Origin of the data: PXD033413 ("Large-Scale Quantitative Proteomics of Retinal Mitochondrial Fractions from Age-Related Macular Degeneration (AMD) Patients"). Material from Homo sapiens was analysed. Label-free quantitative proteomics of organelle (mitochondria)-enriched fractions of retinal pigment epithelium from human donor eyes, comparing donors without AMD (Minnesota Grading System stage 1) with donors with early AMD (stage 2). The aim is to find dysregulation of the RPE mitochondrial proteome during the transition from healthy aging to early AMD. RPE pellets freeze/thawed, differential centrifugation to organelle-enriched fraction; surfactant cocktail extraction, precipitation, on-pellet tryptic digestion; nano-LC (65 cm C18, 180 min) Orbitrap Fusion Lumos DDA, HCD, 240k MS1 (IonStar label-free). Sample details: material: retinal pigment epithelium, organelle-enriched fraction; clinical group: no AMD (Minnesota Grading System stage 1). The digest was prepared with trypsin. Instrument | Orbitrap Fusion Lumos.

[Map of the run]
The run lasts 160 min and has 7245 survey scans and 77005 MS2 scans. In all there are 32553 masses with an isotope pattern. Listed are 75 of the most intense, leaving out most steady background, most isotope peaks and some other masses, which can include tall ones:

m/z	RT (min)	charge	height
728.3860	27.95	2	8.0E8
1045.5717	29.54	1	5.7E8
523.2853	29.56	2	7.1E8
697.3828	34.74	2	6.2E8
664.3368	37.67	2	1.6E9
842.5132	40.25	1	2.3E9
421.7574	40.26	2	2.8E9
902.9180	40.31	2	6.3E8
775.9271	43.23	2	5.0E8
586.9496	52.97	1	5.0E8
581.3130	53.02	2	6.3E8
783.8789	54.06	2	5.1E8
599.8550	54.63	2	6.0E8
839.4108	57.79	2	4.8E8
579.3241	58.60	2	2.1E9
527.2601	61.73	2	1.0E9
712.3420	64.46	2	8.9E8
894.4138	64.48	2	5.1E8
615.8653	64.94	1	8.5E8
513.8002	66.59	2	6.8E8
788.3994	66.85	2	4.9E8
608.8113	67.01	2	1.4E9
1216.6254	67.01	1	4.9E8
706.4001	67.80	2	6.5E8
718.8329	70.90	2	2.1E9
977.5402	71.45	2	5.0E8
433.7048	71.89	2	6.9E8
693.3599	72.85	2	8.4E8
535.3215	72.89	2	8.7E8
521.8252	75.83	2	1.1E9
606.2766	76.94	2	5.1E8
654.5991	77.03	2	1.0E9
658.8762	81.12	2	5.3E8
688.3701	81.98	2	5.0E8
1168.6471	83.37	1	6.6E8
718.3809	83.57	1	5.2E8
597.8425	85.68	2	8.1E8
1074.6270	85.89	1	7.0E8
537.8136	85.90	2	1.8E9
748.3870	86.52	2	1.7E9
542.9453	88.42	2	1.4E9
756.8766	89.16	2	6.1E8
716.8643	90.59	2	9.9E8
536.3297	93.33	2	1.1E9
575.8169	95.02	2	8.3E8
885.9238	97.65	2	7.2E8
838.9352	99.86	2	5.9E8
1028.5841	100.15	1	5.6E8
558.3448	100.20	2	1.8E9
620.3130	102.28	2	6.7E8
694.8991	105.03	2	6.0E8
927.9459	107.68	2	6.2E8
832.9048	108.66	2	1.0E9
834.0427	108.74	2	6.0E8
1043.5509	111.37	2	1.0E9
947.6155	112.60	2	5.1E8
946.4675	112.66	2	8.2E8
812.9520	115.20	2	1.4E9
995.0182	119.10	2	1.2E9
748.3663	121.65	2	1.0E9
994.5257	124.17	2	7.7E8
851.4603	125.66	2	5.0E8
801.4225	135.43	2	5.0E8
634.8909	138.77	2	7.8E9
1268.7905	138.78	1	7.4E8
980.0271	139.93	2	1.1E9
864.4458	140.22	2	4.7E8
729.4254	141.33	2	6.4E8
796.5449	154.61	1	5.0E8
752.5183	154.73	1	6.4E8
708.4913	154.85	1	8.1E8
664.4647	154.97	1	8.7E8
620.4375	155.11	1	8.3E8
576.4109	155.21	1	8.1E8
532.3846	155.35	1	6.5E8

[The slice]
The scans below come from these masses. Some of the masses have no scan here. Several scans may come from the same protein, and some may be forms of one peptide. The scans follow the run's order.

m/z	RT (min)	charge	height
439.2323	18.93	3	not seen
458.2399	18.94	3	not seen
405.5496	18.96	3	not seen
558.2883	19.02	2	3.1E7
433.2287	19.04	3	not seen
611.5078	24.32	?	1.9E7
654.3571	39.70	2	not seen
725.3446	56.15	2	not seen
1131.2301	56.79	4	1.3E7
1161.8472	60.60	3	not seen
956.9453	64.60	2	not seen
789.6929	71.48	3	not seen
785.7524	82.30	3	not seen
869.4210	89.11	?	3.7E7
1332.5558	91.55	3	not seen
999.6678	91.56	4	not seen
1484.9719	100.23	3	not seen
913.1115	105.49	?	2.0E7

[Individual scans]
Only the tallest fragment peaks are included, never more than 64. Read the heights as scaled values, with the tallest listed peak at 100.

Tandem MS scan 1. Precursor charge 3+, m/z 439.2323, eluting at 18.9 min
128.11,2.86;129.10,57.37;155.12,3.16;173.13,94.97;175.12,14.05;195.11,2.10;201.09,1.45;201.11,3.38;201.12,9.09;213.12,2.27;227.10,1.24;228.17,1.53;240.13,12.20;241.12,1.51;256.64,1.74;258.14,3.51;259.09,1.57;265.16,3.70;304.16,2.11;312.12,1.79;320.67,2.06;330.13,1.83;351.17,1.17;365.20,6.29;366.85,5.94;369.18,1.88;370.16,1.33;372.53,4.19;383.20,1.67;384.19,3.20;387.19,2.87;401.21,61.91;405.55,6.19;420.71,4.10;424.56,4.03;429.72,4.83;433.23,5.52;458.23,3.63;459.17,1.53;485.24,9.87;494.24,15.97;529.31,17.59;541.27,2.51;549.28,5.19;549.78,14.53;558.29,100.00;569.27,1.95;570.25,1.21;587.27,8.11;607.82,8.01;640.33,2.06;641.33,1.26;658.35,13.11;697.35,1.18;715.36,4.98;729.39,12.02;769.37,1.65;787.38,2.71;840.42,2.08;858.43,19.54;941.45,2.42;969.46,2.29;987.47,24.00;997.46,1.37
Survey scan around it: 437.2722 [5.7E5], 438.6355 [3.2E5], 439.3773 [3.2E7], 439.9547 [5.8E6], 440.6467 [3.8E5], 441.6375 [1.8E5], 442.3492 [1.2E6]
Fragment ions:
175.12,y1 +R
304.16,y2 +E
401.21,y3 +P
201.11,y3 2+
529.31,y4 +K
265.16,y4 2+
729.39,y6 +AE
365.20,y6 2+
858.43,y7 +E
429.72,y7 2+
987.47,y8 +E
494.24,y8 2+
558.29,y9 2+ +K
372.53,y9 3+
607.82,y10 2+ +V
405.55,y10 3+
201.12,b2 +TV
787.38,b7
383.20,y3-H2O
384.19,y3-NH3
256.64,y4-NH3 2+
641.33,y5-NH3
840.42,y7-H2O
420.71,y7-H2O 2+
969.46,y8-H2O
485.24,y8-H2O 2+
549.28,y9-H2O 2+
549.78,y9-NH3 2+
640.33,b6-H2O
769.37,b7-H2O
173.13,a2
433.23,precursor-H2O 3+
658.35,precursor 2+
201.09,internal EA
227.10,internal PE
228.17,internal VK
240.13,internal KE-H2O
258.14,internal KE
259.09,internal EE
312.12,internal EEA-H2O
330.13,internal EEA
369.18,internal KEE-H2O
387.19,internal KEE
458.23,internal KEEA
459.17,internal EEAE
Top hit: TVKEEAEKPER (confident)
Protein: Glucosidase 2 subunit beta (PRKCSH, P14314)

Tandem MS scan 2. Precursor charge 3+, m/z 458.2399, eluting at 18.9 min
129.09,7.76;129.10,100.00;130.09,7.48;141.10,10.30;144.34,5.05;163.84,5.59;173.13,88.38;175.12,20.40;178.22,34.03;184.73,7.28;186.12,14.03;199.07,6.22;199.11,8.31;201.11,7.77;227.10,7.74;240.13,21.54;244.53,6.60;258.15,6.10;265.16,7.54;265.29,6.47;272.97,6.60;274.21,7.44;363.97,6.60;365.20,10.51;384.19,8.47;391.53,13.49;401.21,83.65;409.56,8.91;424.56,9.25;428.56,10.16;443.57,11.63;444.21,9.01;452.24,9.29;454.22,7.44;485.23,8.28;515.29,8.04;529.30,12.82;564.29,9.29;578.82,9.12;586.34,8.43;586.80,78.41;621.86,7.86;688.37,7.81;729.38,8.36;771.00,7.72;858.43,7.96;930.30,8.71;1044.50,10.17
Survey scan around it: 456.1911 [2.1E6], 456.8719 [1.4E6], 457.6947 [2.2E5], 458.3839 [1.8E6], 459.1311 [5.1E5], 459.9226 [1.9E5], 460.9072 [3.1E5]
Compared with scan 1, the neutral mass is about 57.02 Da heavier. Shared peaks include scan 1's y1, y3, y3 2+, y4, y4 2+, y6, y6 2+ and y7. Shifted by that mass, divided by the ion's charge: scan 1's y8 to 1044.50, y9 2+ to 586.80, y9 3+ to 391.53, y10 3+ to 424.56.
Fragment ions:
175.12,y1 +R
401.21,y3 +PE
201.11,y3 2+
529.30,y4 +K
265.16,y4 2+
729.38,y6 +AE
365.20,y6 2+
858.43,y7 +E
1044.50,y8 +E(cam)
586.80,y9 2+ +K
391.53,y9 3+
424.56,y10 3+ +V
515.29,b4
258.15,b4 2+
384.19,y3-NH3
173.13,a2
452.24,precursor-H2O 3+
199.11,internal PE-CO
227.10,internal PE
Top hit: TVKE(cam)EAEKPER (possible); or TVK(cam)EEAEKPER (unlikely)
Protein: Glucosidase 2 subunit beta (PRKCSH, P14314), if the peptide is right

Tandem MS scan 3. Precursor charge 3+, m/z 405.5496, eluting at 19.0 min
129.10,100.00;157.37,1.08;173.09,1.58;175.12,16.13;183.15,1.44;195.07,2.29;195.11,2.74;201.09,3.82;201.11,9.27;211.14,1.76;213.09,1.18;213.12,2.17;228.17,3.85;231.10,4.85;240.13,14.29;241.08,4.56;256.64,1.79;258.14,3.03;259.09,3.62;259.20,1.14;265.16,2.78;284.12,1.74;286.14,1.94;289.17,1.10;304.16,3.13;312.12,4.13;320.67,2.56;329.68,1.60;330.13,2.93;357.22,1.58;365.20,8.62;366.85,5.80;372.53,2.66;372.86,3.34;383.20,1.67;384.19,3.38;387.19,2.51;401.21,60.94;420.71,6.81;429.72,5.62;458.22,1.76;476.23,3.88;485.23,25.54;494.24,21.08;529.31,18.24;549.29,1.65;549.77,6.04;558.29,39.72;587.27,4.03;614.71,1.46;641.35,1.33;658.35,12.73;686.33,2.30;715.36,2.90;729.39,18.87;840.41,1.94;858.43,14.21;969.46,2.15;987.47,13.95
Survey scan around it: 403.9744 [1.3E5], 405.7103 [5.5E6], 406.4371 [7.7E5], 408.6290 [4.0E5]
Against scan 1, the neutral mass is about 101.05 Da lighter. The peaks in common include that scan's y6, y6 2+, y7, y7 2+, y8, y8 2+, y9 2+ and y9 3+. Moved by the same mass: scan 1's b7 to 686.33 (b6 here).
Fragment ions:
175.12,y1 +R
304.16,y2 +E
401.21,y3 +P
201.11,y3 2+
529.31,y4 +K
265.16,y4 2+
658.35,y5 +E
329.68,y5 2+
729.39,y6 +A
365.20,y6 2+
858.43,y7 +E
429.72,y7 2+
987.47,y8 +E
494.24,y8 2+
558.29,y9 2+ +K
372.53,y9 3+
228.17,b2 +VK
357.22,b3 +E
686.33,b6 +EAE
383.20,y3-H2O
384.19,y3-NH3
256.64,y4-NH3 2+
320.67,y5-H2O 2+
840.41,y7-H2O
420.71,y7-H2O 2+
969.46,y8-H2O
485.23,y8-H2O 2+
549.29,y9-H2O 2+
549.77,y9-NH3 2+
211.14,b2-NH3
173.09,internal EA-CO
201.09,internal EA
231.10,internal EE-CO
240.13,internal KE-H2O
241.08,internal EE-H2O
258.14,internal KE
259.09,internal EE
312.12,internal EEA-H2O
330.13,internal EEA
387.19,internal KEE
458.22,internal KEEA
372.86,y9 3+ isotope
Top hit: VKEEAEKPER (confident)
Protein: Glucosidase 2 subunit beta (PRKCSH, P14314)

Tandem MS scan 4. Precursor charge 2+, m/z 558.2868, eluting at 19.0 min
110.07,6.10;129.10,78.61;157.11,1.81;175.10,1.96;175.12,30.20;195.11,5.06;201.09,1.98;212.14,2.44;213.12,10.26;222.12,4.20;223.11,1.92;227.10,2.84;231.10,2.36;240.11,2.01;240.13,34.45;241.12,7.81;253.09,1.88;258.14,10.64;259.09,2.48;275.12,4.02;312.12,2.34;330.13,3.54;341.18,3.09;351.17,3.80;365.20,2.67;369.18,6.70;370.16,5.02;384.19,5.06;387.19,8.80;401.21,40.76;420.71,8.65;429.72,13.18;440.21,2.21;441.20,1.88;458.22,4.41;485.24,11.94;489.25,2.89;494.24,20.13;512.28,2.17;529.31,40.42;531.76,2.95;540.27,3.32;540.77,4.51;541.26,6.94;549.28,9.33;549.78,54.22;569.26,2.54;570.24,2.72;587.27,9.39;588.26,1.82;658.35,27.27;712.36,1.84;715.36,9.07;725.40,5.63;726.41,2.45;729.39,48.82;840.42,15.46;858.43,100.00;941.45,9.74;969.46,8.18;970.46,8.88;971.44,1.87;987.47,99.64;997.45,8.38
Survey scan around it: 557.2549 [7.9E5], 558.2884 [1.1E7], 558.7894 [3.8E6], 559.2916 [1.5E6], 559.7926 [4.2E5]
Relative to scan 3, the neutral mass is about 99.07 Da lighter. Recurring here: scan 3's y4, y5, y6, y6 2+, y7, y7 2+, y8 and y8 2+. Shifted by that mass: that scan's b3 to 258.14 (b2 here), b6 to 587.27 (b5 here).
Fragment ions:
175.12,y1 +R
401.21,y3 +PE
529.31,y4 +K
658.35,y5 +E
729.39,y6 +A
365.20,y6 2+
858.43,y7 +E
429.72,y7 2+
987.47,y8 +E
494.24,y8 2+
258.14,b2 +KE
387.19,b3 +E
458.22,b4 +A
587.27,b5 +E
715.36,b6 +K
941.45,b8 +PE
157.11,y1-H2O
384.19,y3-NH3
512.28,y4-NH3
712.36,y6-NH3
840.42,y7-H2O
420.71,y7-H2O 2+
969.46,y8-H2O
485.24,y8-H2O 2+
240.13,b2-H2O
241.12,b2-NH3
369.18,b3-H2O
370.16,b3-NH3
440.21,b4-H2O
441.20,b4-NH3
569.26,b5-H2O
570.24,b5-NH3
549.28,precursor-H2O 2+
549.78,precursor-NH3 2+
201.09,internal EA
227.10,internal PE
231.10,internal EE-CO
259.09,internal EE
312.12,internal EEA-H2O
330.13,internal EEA
970.46,y8-H2O isotope
Top hit: KEEAEKPER (confident)
Protein: Glucosidase 2 subunit beta (PRKCSH, P14314)

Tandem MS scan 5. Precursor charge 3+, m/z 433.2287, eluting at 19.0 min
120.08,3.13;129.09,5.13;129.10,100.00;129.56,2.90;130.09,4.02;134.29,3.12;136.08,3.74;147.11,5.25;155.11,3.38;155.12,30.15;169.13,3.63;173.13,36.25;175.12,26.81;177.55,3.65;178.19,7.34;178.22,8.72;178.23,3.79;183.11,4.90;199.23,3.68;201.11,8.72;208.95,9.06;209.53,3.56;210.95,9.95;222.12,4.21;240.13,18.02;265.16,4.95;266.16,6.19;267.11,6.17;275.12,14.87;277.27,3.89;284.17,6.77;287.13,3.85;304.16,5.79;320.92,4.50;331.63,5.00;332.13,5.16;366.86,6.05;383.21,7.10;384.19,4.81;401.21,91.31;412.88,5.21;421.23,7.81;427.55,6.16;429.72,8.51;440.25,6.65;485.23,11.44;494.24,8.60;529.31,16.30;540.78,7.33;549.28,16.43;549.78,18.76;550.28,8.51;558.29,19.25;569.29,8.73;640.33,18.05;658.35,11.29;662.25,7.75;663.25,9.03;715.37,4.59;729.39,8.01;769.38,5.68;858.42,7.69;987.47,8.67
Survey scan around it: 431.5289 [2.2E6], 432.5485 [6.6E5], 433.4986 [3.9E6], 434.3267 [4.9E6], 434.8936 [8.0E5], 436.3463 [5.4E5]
Against scan 1, the neutral mass is about 18.01 Da lighter. Shared peaks include scan 1's y4, y4 2+, y6, y7, y7 2+, y8, y8 2+ and y9 2+. Shifted by that mass: scan 1's b2 to 183.11, b7 to 769.38.
Fragment ions:
175.12,y1 +R
304.16,y2 +E
401.21,y3 +P
201.11,y3 2+
529.31,y4 +K
265.16,y4 2+
658.35,y5 +E
729.39,y6 +A
858.42,y7 +E
429.72,y7 2+
987.47,y8 +E
494.24,y8 2+
558.29,y9 2+ +K
183.11,b2 +T(-h2o)V
440.25,b4 +KE
569.29,b5 +E
640.33,b6 +A
769.38,b7 +E
287.13,y2-NH3
383.21,y3-H2O
384.19,y3-NH3
485.23,y8-H2O 2+
549.28,y9-H2O 2+
549.78,y9-NH3 2+
155.12,a2
427.55,precursor-NH3 3+
Top hit: T(-h2o)VKEEAEKPER (probable)
Protein: Glucosidase 2 subunit beta (PRKCSH, P14314)

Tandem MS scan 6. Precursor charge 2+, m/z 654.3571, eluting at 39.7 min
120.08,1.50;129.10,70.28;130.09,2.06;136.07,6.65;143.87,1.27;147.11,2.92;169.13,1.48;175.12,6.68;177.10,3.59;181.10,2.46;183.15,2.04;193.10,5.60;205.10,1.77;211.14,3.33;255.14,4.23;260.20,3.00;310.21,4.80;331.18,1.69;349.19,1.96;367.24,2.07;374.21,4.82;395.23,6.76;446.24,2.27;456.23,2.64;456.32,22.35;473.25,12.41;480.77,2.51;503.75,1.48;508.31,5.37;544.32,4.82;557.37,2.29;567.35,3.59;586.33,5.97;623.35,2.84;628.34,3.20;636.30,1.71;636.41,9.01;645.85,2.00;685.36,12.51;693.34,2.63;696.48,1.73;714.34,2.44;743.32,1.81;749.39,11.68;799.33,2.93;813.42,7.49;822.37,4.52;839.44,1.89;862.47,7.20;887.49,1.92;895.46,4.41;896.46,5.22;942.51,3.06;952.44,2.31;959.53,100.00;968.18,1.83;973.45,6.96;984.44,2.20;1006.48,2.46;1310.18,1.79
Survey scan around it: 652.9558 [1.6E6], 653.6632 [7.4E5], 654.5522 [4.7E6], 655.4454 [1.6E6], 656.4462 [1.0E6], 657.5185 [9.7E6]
Fragment ions:
175.12,y1 +R
473.25,y4 +PSN
586.33,y5 +I
749.39,y6 +Y
862.47,y7 +L
959.53,y8 +P
544.32,y9 2+ +K
349.19,b3 +GYK
446.24,b4 +P
942.51,y8-NH3
331.18,b3-H2O
193.10,a2
645.85,precursor-NH3 2+
183.15,internal PL-CO
211.14,internal PL
374.21,internal PLY
136.07,Y immonium
Top hit: GYKPLYIPSNR (confident)
Protein: Glucosidase 2 subunit beta (PRKCSH, P14314)

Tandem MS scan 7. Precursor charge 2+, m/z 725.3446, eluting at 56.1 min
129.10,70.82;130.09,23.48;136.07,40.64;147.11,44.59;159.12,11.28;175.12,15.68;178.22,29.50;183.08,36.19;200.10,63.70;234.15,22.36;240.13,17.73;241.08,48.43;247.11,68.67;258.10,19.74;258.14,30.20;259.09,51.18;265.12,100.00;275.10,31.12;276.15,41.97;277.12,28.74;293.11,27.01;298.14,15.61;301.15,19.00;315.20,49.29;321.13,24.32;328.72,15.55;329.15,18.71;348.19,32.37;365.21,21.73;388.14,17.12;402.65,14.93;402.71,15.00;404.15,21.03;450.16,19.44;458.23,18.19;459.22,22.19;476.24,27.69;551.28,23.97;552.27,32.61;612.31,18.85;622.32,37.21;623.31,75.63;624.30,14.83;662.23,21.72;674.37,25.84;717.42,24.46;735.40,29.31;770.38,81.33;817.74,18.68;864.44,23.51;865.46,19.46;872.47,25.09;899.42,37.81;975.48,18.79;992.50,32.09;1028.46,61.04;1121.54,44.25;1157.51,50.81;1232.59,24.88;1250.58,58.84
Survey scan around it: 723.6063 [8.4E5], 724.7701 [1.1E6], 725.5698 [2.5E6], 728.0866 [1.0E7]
Fragment ions:
147.11,y1 +K
365.21,y3 +AF
551.28,y5 +AD
622.32,y6 +A
735.40,y7 +L
864.44,y8 +E
992.50,y9 +Q
1121.54,y10 +E
1250.58,y11 +Q(deam)
200.10,b2 +AQ
329.15,b3 +Q(deam)
899.42,b8
129.10,y1-H2O
130.09,y1-NH3
348.19,y3-NH3
975.48,y9-NH3
552.27,y10-H2O 2+
1232.59,y11-H2O
183.08,b2-NH3
301.15,a3
Top hit: AQQ(deam)EQELAADAFK (confident)
Protein: Glucosidase 2 subunit beta (PRKCSH, P14314)

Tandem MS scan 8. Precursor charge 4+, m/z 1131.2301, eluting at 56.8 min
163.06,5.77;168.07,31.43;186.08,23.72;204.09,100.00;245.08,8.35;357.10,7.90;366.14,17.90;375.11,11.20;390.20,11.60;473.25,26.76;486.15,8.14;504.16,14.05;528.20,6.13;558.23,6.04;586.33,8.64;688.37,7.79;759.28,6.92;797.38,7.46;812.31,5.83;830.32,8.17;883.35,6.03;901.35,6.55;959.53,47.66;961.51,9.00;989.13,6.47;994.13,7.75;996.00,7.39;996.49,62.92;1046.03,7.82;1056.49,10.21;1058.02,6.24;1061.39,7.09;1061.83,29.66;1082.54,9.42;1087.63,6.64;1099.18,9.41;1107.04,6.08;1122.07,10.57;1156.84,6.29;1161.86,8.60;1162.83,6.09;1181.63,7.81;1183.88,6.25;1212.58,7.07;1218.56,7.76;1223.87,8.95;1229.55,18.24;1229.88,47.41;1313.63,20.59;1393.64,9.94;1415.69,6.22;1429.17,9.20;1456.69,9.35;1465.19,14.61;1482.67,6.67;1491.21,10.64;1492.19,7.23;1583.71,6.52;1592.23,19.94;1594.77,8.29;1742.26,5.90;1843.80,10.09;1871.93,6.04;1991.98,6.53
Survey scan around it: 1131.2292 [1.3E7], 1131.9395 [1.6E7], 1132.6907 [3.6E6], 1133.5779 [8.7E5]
Fragment ions:
473.25,y4
586.33,y5 +I
959.53,y8 +PLY
1087.63,y9 +K
994.13,y27 3+
375.11,b4
504.16,b5 +E
759.28,b8 +PGT
830.32,b9 +A
901.35,b10 +A
1061.39,b11 +C(cam)
357.10,b4-H2O
486.15,b5-H2O
812.31,b9-H2O
883.35,b10-H2O
168.07,HexNAc-2H2O
186.08,HexNAc-H2O
204.09,HexNAc
366.14,HexHexNAc
528.20,Hex2HexNAc
1161.86,Y0 3+
1229.55,Y1 3+
1742.26,Y0 2+
1843.80,Y1 2+
245.08,internal DE
558.23,internal PGTAAC(cam)
1229.88,Y1 3+ isotope
Top hit: DGSDEPGTAAC(cam)PNGSFHC(cam)TNTGYKPLYIPSNR, glycosylated (about 1038 Da of glycan, composition uncertain) (probable)
Protein: Glucosidase 2 subunit beta (PRKCSH, P14314)

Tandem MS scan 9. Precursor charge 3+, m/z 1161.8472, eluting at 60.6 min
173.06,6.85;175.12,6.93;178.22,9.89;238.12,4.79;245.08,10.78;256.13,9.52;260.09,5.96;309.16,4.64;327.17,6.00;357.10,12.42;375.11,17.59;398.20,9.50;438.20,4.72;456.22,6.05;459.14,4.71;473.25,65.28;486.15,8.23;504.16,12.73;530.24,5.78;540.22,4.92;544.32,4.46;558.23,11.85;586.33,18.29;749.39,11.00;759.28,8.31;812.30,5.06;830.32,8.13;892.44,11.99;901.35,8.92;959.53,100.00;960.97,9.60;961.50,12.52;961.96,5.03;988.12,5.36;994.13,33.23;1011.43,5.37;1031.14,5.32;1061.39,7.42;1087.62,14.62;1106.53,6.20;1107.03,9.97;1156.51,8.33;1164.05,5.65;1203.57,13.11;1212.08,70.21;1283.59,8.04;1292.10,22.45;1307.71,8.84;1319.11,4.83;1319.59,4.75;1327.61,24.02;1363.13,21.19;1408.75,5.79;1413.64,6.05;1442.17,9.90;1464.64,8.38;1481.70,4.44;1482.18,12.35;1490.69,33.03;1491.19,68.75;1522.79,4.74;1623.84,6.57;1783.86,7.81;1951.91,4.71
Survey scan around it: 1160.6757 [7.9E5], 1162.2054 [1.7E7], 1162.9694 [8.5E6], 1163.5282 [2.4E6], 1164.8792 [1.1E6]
Against scan 6, this peptide measures about 2175.82 Da heavier. The peaks in common include scan 6's y1, y4, y5, y6, y8 and y9 2+.
Fragment ions:
175.12,y1 +R
473.25,y4 +PSN
586.33,y5 +I
749.39,y6 +Y
959.53,y8 +PL
1087.62,y9 +K
544.32,y9 2+
1307.71,y11 +GY
1408.75,y12 +T
1522.79,y13 +N
1623.84,y14 +T
1783.86,y15 +C(cam)
892.44,y15 2+
960.97,y16 2+ +H
1106.53,y19 2+ +GSF
1212.08,y21 2+ +PN
1292.10,y22 2+ +C(cam)
1327.61,y23 2+ +A
1363.13,y24 2+ +A
1413.64,y25 2+ +T
1442.17,y26 2+ +G
1490.69,y27 2+ +P
173.06,b2 +DG
260.09,b3 +S
375.11,b4 +D
504.16,b5 +E
759.28,b8 +PGT
830.32,b9 +A
901.35,b10 +A
1061.39,b11 +C(cam)
456.22,y4-NH3
1203.57,y21-NH3 2+
1283.59,y22-NH3 2+
1319.11,y23-NH3 2+
1481.70,y27-H2O 2+
1482.18,y27-NH3 2+
357.10,b4-H2O
486.15,b5-H2O
812.30,b9-H2O
238.12,internal PGT-H2O
245.08,internal DE
256.13,internal PGT
327.17,internal PGTA
398.20,internal PGTAA
558.23,internal PGTAAC(cam)
1107.03,y19 2+ isotope
1491.19,y27 2+ isotope
Top hit: DGSDEPGTAAC(cam)PNGSFHC(cam)TNTGYKPLYIPSNR (confident)
Protein: Glucosidase 2 subunit beta (PRKCSH, P14314)

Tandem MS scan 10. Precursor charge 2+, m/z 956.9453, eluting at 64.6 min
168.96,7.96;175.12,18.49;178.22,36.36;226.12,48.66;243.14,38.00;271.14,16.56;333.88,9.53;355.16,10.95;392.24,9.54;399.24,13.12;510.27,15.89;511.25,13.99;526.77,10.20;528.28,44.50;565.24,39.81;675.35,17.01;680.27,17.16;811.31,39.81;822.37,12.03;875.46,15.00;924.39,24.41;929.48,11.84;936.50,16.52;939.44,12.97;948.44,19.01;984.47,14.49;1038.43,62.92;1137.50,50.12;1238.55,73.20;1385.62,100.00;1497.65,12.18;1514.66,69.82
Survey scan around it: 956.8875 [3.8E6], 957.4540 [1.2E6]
Fragment ions:
175.12,y1 +R
565.24,y4 +TC(cam)E
680.27,y5 +D
811.31,y6 +M
924.39,y7 +I
1038.43,y8 +N
1137.50,y9 +V
1238.55,y10 +T
1385.62,y11 +F
1514.66,y12 +E
271.14,b3 +GVN
399.24,b4 +K
528.28,b5 +E
675.35,b6 +F
875.46,b8 +TV
510.27,b5-H2O
511.25,b5-NH3
243.14,a3
948.44,precursor-NH3 2+
Top hit: GVNKEFTVNIMDTC(cam)ER (confident)
Protein: DnaJ homolog subfamily A member 3, mitochondrial (DNAJA3, Q96EY1)

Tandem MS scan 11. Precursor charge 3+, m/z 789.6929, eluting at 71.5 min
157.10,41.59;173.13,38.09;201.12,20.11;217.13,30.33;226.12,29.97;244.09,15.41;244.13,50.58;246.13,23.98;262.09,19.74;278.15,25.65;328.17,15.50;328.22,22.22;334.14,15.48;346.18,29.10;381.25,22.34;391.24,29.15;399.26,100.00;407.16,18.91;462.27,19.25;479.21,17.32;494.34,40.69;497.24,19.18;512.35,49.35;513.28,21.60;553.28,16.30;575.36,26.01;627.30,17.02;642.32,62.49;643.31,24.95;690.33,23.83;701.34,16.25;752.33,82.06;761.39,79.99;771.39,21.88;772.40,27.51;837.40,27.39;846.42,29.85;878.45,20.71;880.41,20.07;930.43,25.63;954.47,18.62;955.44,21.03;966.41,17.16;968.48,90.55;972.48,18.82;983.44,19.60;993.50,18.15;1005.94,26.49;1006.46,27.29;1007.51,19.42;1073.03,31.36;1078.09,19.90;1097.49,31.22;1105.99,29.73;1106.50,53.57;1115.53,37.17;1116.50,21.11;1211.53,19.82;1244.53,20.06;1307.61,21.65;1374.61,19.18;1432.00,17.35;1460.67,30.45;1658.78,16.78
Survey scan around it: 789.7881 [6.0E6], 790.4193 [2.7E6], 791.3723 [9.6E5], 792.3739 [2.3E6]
Fragment ions:
407.16,y3 +C(cam)LD
752.33,y6 +PFT
880.41,y7 +K
1211.53,y10 +DES
1374.61,y11 +Y
1005.94,y16 2+
1105.99,y18 2+ +SL
157.10,b2 +GV
244.13,b3 +S
846.42,b8
993.50,b9 +F
497.24,b9 2+
930.43,b16 2+
1097.49,y18-NH3 2+
226.12,b3-H2O
346.18,b7-H2O 2+
627.30,b11-H2O 2+
1106.50,y18 2+ isotope
Top hit: GVSLTNHHFYDESKPFTC(cam)LD (confident)
Protein: Glucosidase 2 subunit beta (PRKCSH, P14314)

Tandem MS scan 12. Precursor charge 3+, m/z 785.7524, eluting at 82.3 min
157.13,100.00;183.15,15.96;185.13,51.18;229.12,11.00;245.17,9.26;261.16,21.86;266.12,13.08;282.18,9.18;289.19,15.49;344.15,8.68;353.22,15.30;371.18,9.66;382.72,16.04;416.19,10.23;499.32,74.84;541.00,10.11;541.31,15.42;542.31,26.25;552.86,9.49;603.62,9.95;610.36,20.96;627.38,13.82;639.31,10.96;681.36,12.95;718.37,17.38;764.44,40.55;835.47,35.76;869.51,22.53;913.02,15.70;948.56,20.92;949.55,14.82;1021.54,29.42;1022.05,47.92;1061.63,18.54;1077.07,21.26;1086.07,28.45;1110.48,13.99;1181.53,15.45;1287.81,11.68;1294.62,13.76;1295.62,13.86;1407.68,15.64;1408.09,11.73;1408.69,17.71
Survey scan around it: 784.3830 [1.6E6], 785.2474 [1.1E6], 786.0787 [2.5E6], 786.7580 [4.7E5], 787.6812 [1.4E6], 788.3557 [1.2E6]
Fragment ions:
289.19,y3 +AAK
499.32,y5 +PL
627.38,y6 +Q
764.44,y7 +H
382.72,y7 2+
835.47,y8 +A
948.56,y9 +L
1061.63,y10 +L
1287.81,y12 +II
869.51,y16 2+
913.02,y17 2+ +S
1021.54,y19 2+ +GC(cam)
681.36,y19 3+
1086.07,y20 2+ +E
185.13,b2 +AL
1181.53,b11
1294.62,b12 +I
1407.68,b13 +L
610.36,y6-NH3
1077.07,y20-H2O 2+
157.13,a2
266.12,internal HQ
282.18,internal PLA
353.22,internal PLAA
1022.05,y19 2+ isotope
1295.62,b12 isotope
1408.69,b13 isotope
Top hit: ALEGC(cam)SPDHTIILLAHQPLAAK (confident)
Protein: Transmembrane protein with metallophosphoesterase domain (TMPPE, Q6ZT21)

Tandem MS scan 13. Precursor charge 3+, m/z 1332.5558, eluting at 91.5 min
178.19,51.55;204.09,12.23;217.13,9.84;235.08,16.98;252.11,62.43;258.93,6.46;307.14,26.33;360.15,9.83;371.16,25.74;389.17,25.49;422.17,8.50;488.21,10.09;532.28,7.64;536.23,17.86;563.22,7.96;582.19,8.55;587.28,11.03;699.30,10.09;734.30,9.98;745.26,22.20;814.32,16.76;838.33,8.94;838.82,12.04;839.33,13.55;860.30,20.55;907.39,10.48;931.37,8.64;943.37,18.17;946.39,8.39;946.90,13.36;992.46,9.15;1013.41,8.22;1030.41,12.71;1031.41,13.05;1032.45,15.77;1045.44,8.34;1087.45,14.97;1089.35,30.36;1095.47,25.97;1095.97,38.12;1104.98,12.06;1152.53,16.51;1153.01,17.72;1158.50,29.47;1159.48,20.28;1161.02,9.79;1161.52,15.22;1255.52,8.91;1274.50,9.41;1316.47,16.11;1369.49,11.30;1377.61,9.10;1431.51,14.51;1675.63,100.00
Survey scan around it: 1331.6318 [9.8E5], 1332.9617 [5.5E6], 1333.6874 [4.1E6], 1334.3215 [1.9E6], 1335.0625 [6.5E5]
Fragment ions:
307.14,y2 +C(cam)K
422.17,y3 +D
582.19,y4 +C(cam)
745.26,y5 +Y
860.30,y6 +D
1089.35,y8 +ND
1316.47,y10 +QV
1431.51,y11 +D
1675.63,y13 +PF
838.33,y13 2+
252.11,b2 +NH
389.17,b3 +H
536.23,b4 +F
699.30,b5 +Y
814.32,b6 +D
943.37,b7 +E
1030.41,b8 +S
1158.50,b9 +K
946.39,b15 2+
1161.02,b20 2+
235.08,b2-NH3
371.16,b3-H2O
1045.44,b18-NH3 2+
1095.47,b19-H2O 2+
1095.97,b19-NH3 2+
360.15,internal PFD
488.21,internal PFDQ
563.22,internal HFYD
587.28,internal PFDQV
838.82,y13 2+ isotope
839.33,y13 2+ 2nd isotope
946.90,b15 2+ isotope
1031.41,b8 isotope
1161.52,b20 2+ isotope
Top hit: NHHFYDESKPFTC(cam)LDGSATIPFDQVNDDYC(cam)DC(cam)K (confident)
Protein: Glucosidase 2 subunit beta (PRKCSH, P14314)

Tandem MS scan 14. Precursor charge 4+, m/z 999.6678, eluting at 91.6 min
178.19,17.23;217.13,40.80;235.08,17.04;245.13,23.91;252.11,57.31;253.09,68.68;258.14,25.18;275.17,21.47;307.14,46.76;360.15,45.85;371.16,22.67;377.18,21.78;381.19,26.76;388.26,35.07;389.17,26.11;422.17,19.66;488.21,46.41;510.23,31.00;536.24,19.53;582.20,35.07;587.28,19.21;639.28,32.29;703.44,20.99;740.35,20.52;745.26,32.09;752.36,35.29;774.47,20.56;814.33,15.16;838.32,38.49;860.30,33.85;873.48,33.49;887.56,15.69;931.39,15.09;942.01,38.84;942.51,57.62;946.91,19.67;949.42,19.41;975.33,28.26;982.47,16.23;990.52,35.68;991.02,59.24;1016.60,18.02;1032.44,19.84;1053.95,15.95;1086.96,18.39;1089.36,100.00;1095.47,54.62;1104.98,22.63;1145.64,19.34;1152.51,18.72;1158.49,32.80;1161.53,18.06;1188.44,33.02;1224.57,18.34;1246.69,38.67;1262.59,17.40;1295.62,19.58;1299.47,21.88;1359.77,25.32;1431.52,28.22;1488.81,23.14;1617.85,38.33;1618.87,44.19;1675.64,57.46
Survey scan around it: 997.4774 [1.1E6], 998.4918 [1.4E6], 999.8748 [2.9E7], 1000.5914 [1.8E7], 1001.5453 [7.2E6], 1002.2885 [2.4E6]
The same neutral mass as scan 13, in a different charge state and at about the same time. The peaks in common include that scan's y3, y4, y5, y6, y8, y11, y13 and y13 2+.
Fragment ions:
307.14,y2 +C(cam)K
422.17,y3 +D
582.20,y4 +C(cam)
745.26,y5 +Y
860.30,y6 +D
975.33,y7 +D
1089.36,y8 +N
1188.44,y9 +V
1431.52,y11 +DQ
1675.64,y13 +PF
838.32,y13 2+
252.11,b2 +NH
389.17,b3 +H
536.24,b4 +F
814.33,b6 +YD
1158.49,b9 +ESK
1053.95,b18 2+
1299.47,y10-NH3
235.08,b2-NH3
371.16,b3-H2O
1095.47,b19-H2O 2+
1152.51,b20-NH3 2+
360.15,internal PFD
488.21,internal PFDQ
587.28,internal PFDQV
Top hit: NHHFYDESKPFTC(cam)LDGSATIPFDQVNDDYC(cam)DC(cam)K (confident)
Protein: Glucosidase 2 subunit beta (PRKCSH, P14314)

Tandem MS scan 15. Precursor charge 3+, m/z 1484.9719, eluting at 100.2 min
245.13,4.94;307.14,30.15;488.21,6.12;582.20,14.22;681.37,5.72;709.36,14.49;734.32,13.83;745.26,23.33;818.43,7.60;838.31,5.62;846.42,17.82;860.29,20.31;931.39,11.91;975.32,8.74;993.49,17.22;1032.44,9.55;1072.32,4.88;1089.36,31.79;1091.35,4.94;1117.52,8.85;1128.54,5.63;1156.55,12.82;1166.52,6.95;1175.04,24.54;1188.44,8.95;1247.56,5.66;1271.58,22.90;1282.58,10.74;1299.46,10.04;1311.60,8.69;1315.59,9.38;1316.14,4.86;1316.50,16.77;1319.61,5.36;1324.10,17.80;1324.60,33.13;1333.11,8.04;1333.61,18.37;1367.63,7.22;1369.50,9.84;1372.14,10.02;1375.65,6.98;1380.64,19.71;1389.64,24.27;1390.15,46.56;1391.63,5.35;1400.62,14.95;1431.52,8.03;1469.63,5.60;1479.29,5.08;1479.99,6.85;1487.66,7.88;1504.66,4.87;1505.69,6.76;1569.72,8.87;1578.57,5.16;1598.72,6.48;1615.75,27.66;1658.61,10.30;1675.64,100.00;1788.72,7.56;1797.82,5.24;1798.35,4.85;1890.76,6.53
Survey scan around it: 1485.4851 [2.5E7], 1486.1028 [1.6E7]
Compared with scan 13, the neutral mass is about 457.25 Da heavier. Shared peaks include scan 13's y2, y4, y5, y6, y8, y11 and y13. Shifted by that mass: that scan's b2 to 709.36 (b7 here), b3 to 846.42 (b8 here), b4 to 993.49 (b9 here), b5 to 1156.55 (b10 here), b6 to 1271.58 (b11 here).
Fragment ions:
307.14,y2 +C(cam)K
582.20,y4 +C(cam)D
745.26,y5 +Y
860.29,y6 +D
975.32,y7 +D
1089.36,y8 +N
1188.44,y9 +V
1431.52,y11 +DQ
1578.57,y12 +F
1675.64,y13 +P
1788.72,y14 +I
709.36,b7
846.42,b8 +H
993.49,b9 +F
1156.55,b10 +Y
1271.58,b11 +D
1400.62,b12 +E
1487.66,b13 +S
1615.75,b14 +K
1117.52,b19 2+
1175.04,b20 2+ +D
1282.58,b23 2+ +GSA
1333.11,b24 2+ +T
1389.64,b25 2+ +I
1072.32,y8-NH3
1299.46,y10-NH3
1658.61,y13-NH3
1469.63,b13-H2O
1598.72,b14-NH3
1166.52,b20-NH3 2+
1324.10,b24-H2O 2+
1324.60,b24-NH3 2+
1380.64,b25-H2O 2+
681.37,a7
818.43,a8
1479.29,precursor-NH3 3+
245.13,internal PF
734.32,internal PFTC(cam)LD
1333.61,b24 2+ isotope
1390.15,b25 2+ isotope
Top hit: GVSLTNHHFYDESKPFTC(cam)LDGSATIPFDQVNDDYC(cam)DC(cam)K (confident)
Protein: Glucosidase 2 subunit beta (PRKCSH, P14314)

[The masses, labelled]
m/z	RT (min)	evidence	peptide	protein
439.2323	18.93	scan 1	TVKEEAEKPER	PRKCSH
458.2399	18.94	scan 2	TVKE(cam)EAEKPER (uncertain)	PRKCSH, if the peptide is right
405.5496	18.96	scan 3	VKEEAEKPER	PRKCSH
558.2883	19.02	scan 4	KEEAEKPER	PRKCSH
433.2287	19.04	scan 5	T(-h2o)VKEEAEKPER	PRKCSH
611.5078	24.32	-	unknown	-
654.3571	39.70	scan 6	GYKPLYIPSNR	PRKCSH
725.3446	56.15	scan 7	AQQ(deam)EQELAADAFK	PRKCSH
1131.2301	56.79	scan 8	DGSDEPGTAAC(cam)PNGSFHC(cam)TNTGYKPLYIPSNR carrying about 1038 Da of N-glycan of unsettled composition	PRKCSH
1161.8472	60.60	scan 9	DGSDEPGTAAC(cam)PNGSFHC(cam)TNTGYKPLYIPSNR	PRKCSH
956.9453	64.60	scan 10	GVNKEFTVNIMDTC(cam)ER	DNAJA3
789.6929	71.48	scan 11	GVSLTNHHFYDESKPFTC(cam)LD	PRKCSH
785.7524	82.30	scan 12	ALEGC(cam)SPDHTIILLAHQPLAAK	TMPPE
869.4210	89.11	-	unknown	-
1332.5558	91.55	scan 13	NHHFYDESKPFTC(cam)LDGSATIPFDQVNDDYC(cam)DC(cam)K	PRKCSH
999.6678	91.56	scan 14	NHHFYDESKPFTC(cam)LDGSATIPFDQVNDDYC(cam)DC(cam)K	PRKCSH
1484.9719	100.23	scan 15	GVSLTNHHFYDESKPFTC(cam)LDGSATIPFDQVNDDYC(cam)DC(cam)K	PRKCSH
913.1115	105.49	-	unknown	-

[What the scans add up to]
- Scans 1, 3, 4, 5, 6, 7, 8, 9, 11, 13, 14 and 15: 9 peptides of Glucosidase 2 subunit beta (PRKCSH, P14314). These scans cover residues 22-91, 178-188 and 207-219 of its 528 residues. Scan 2 may belong here too.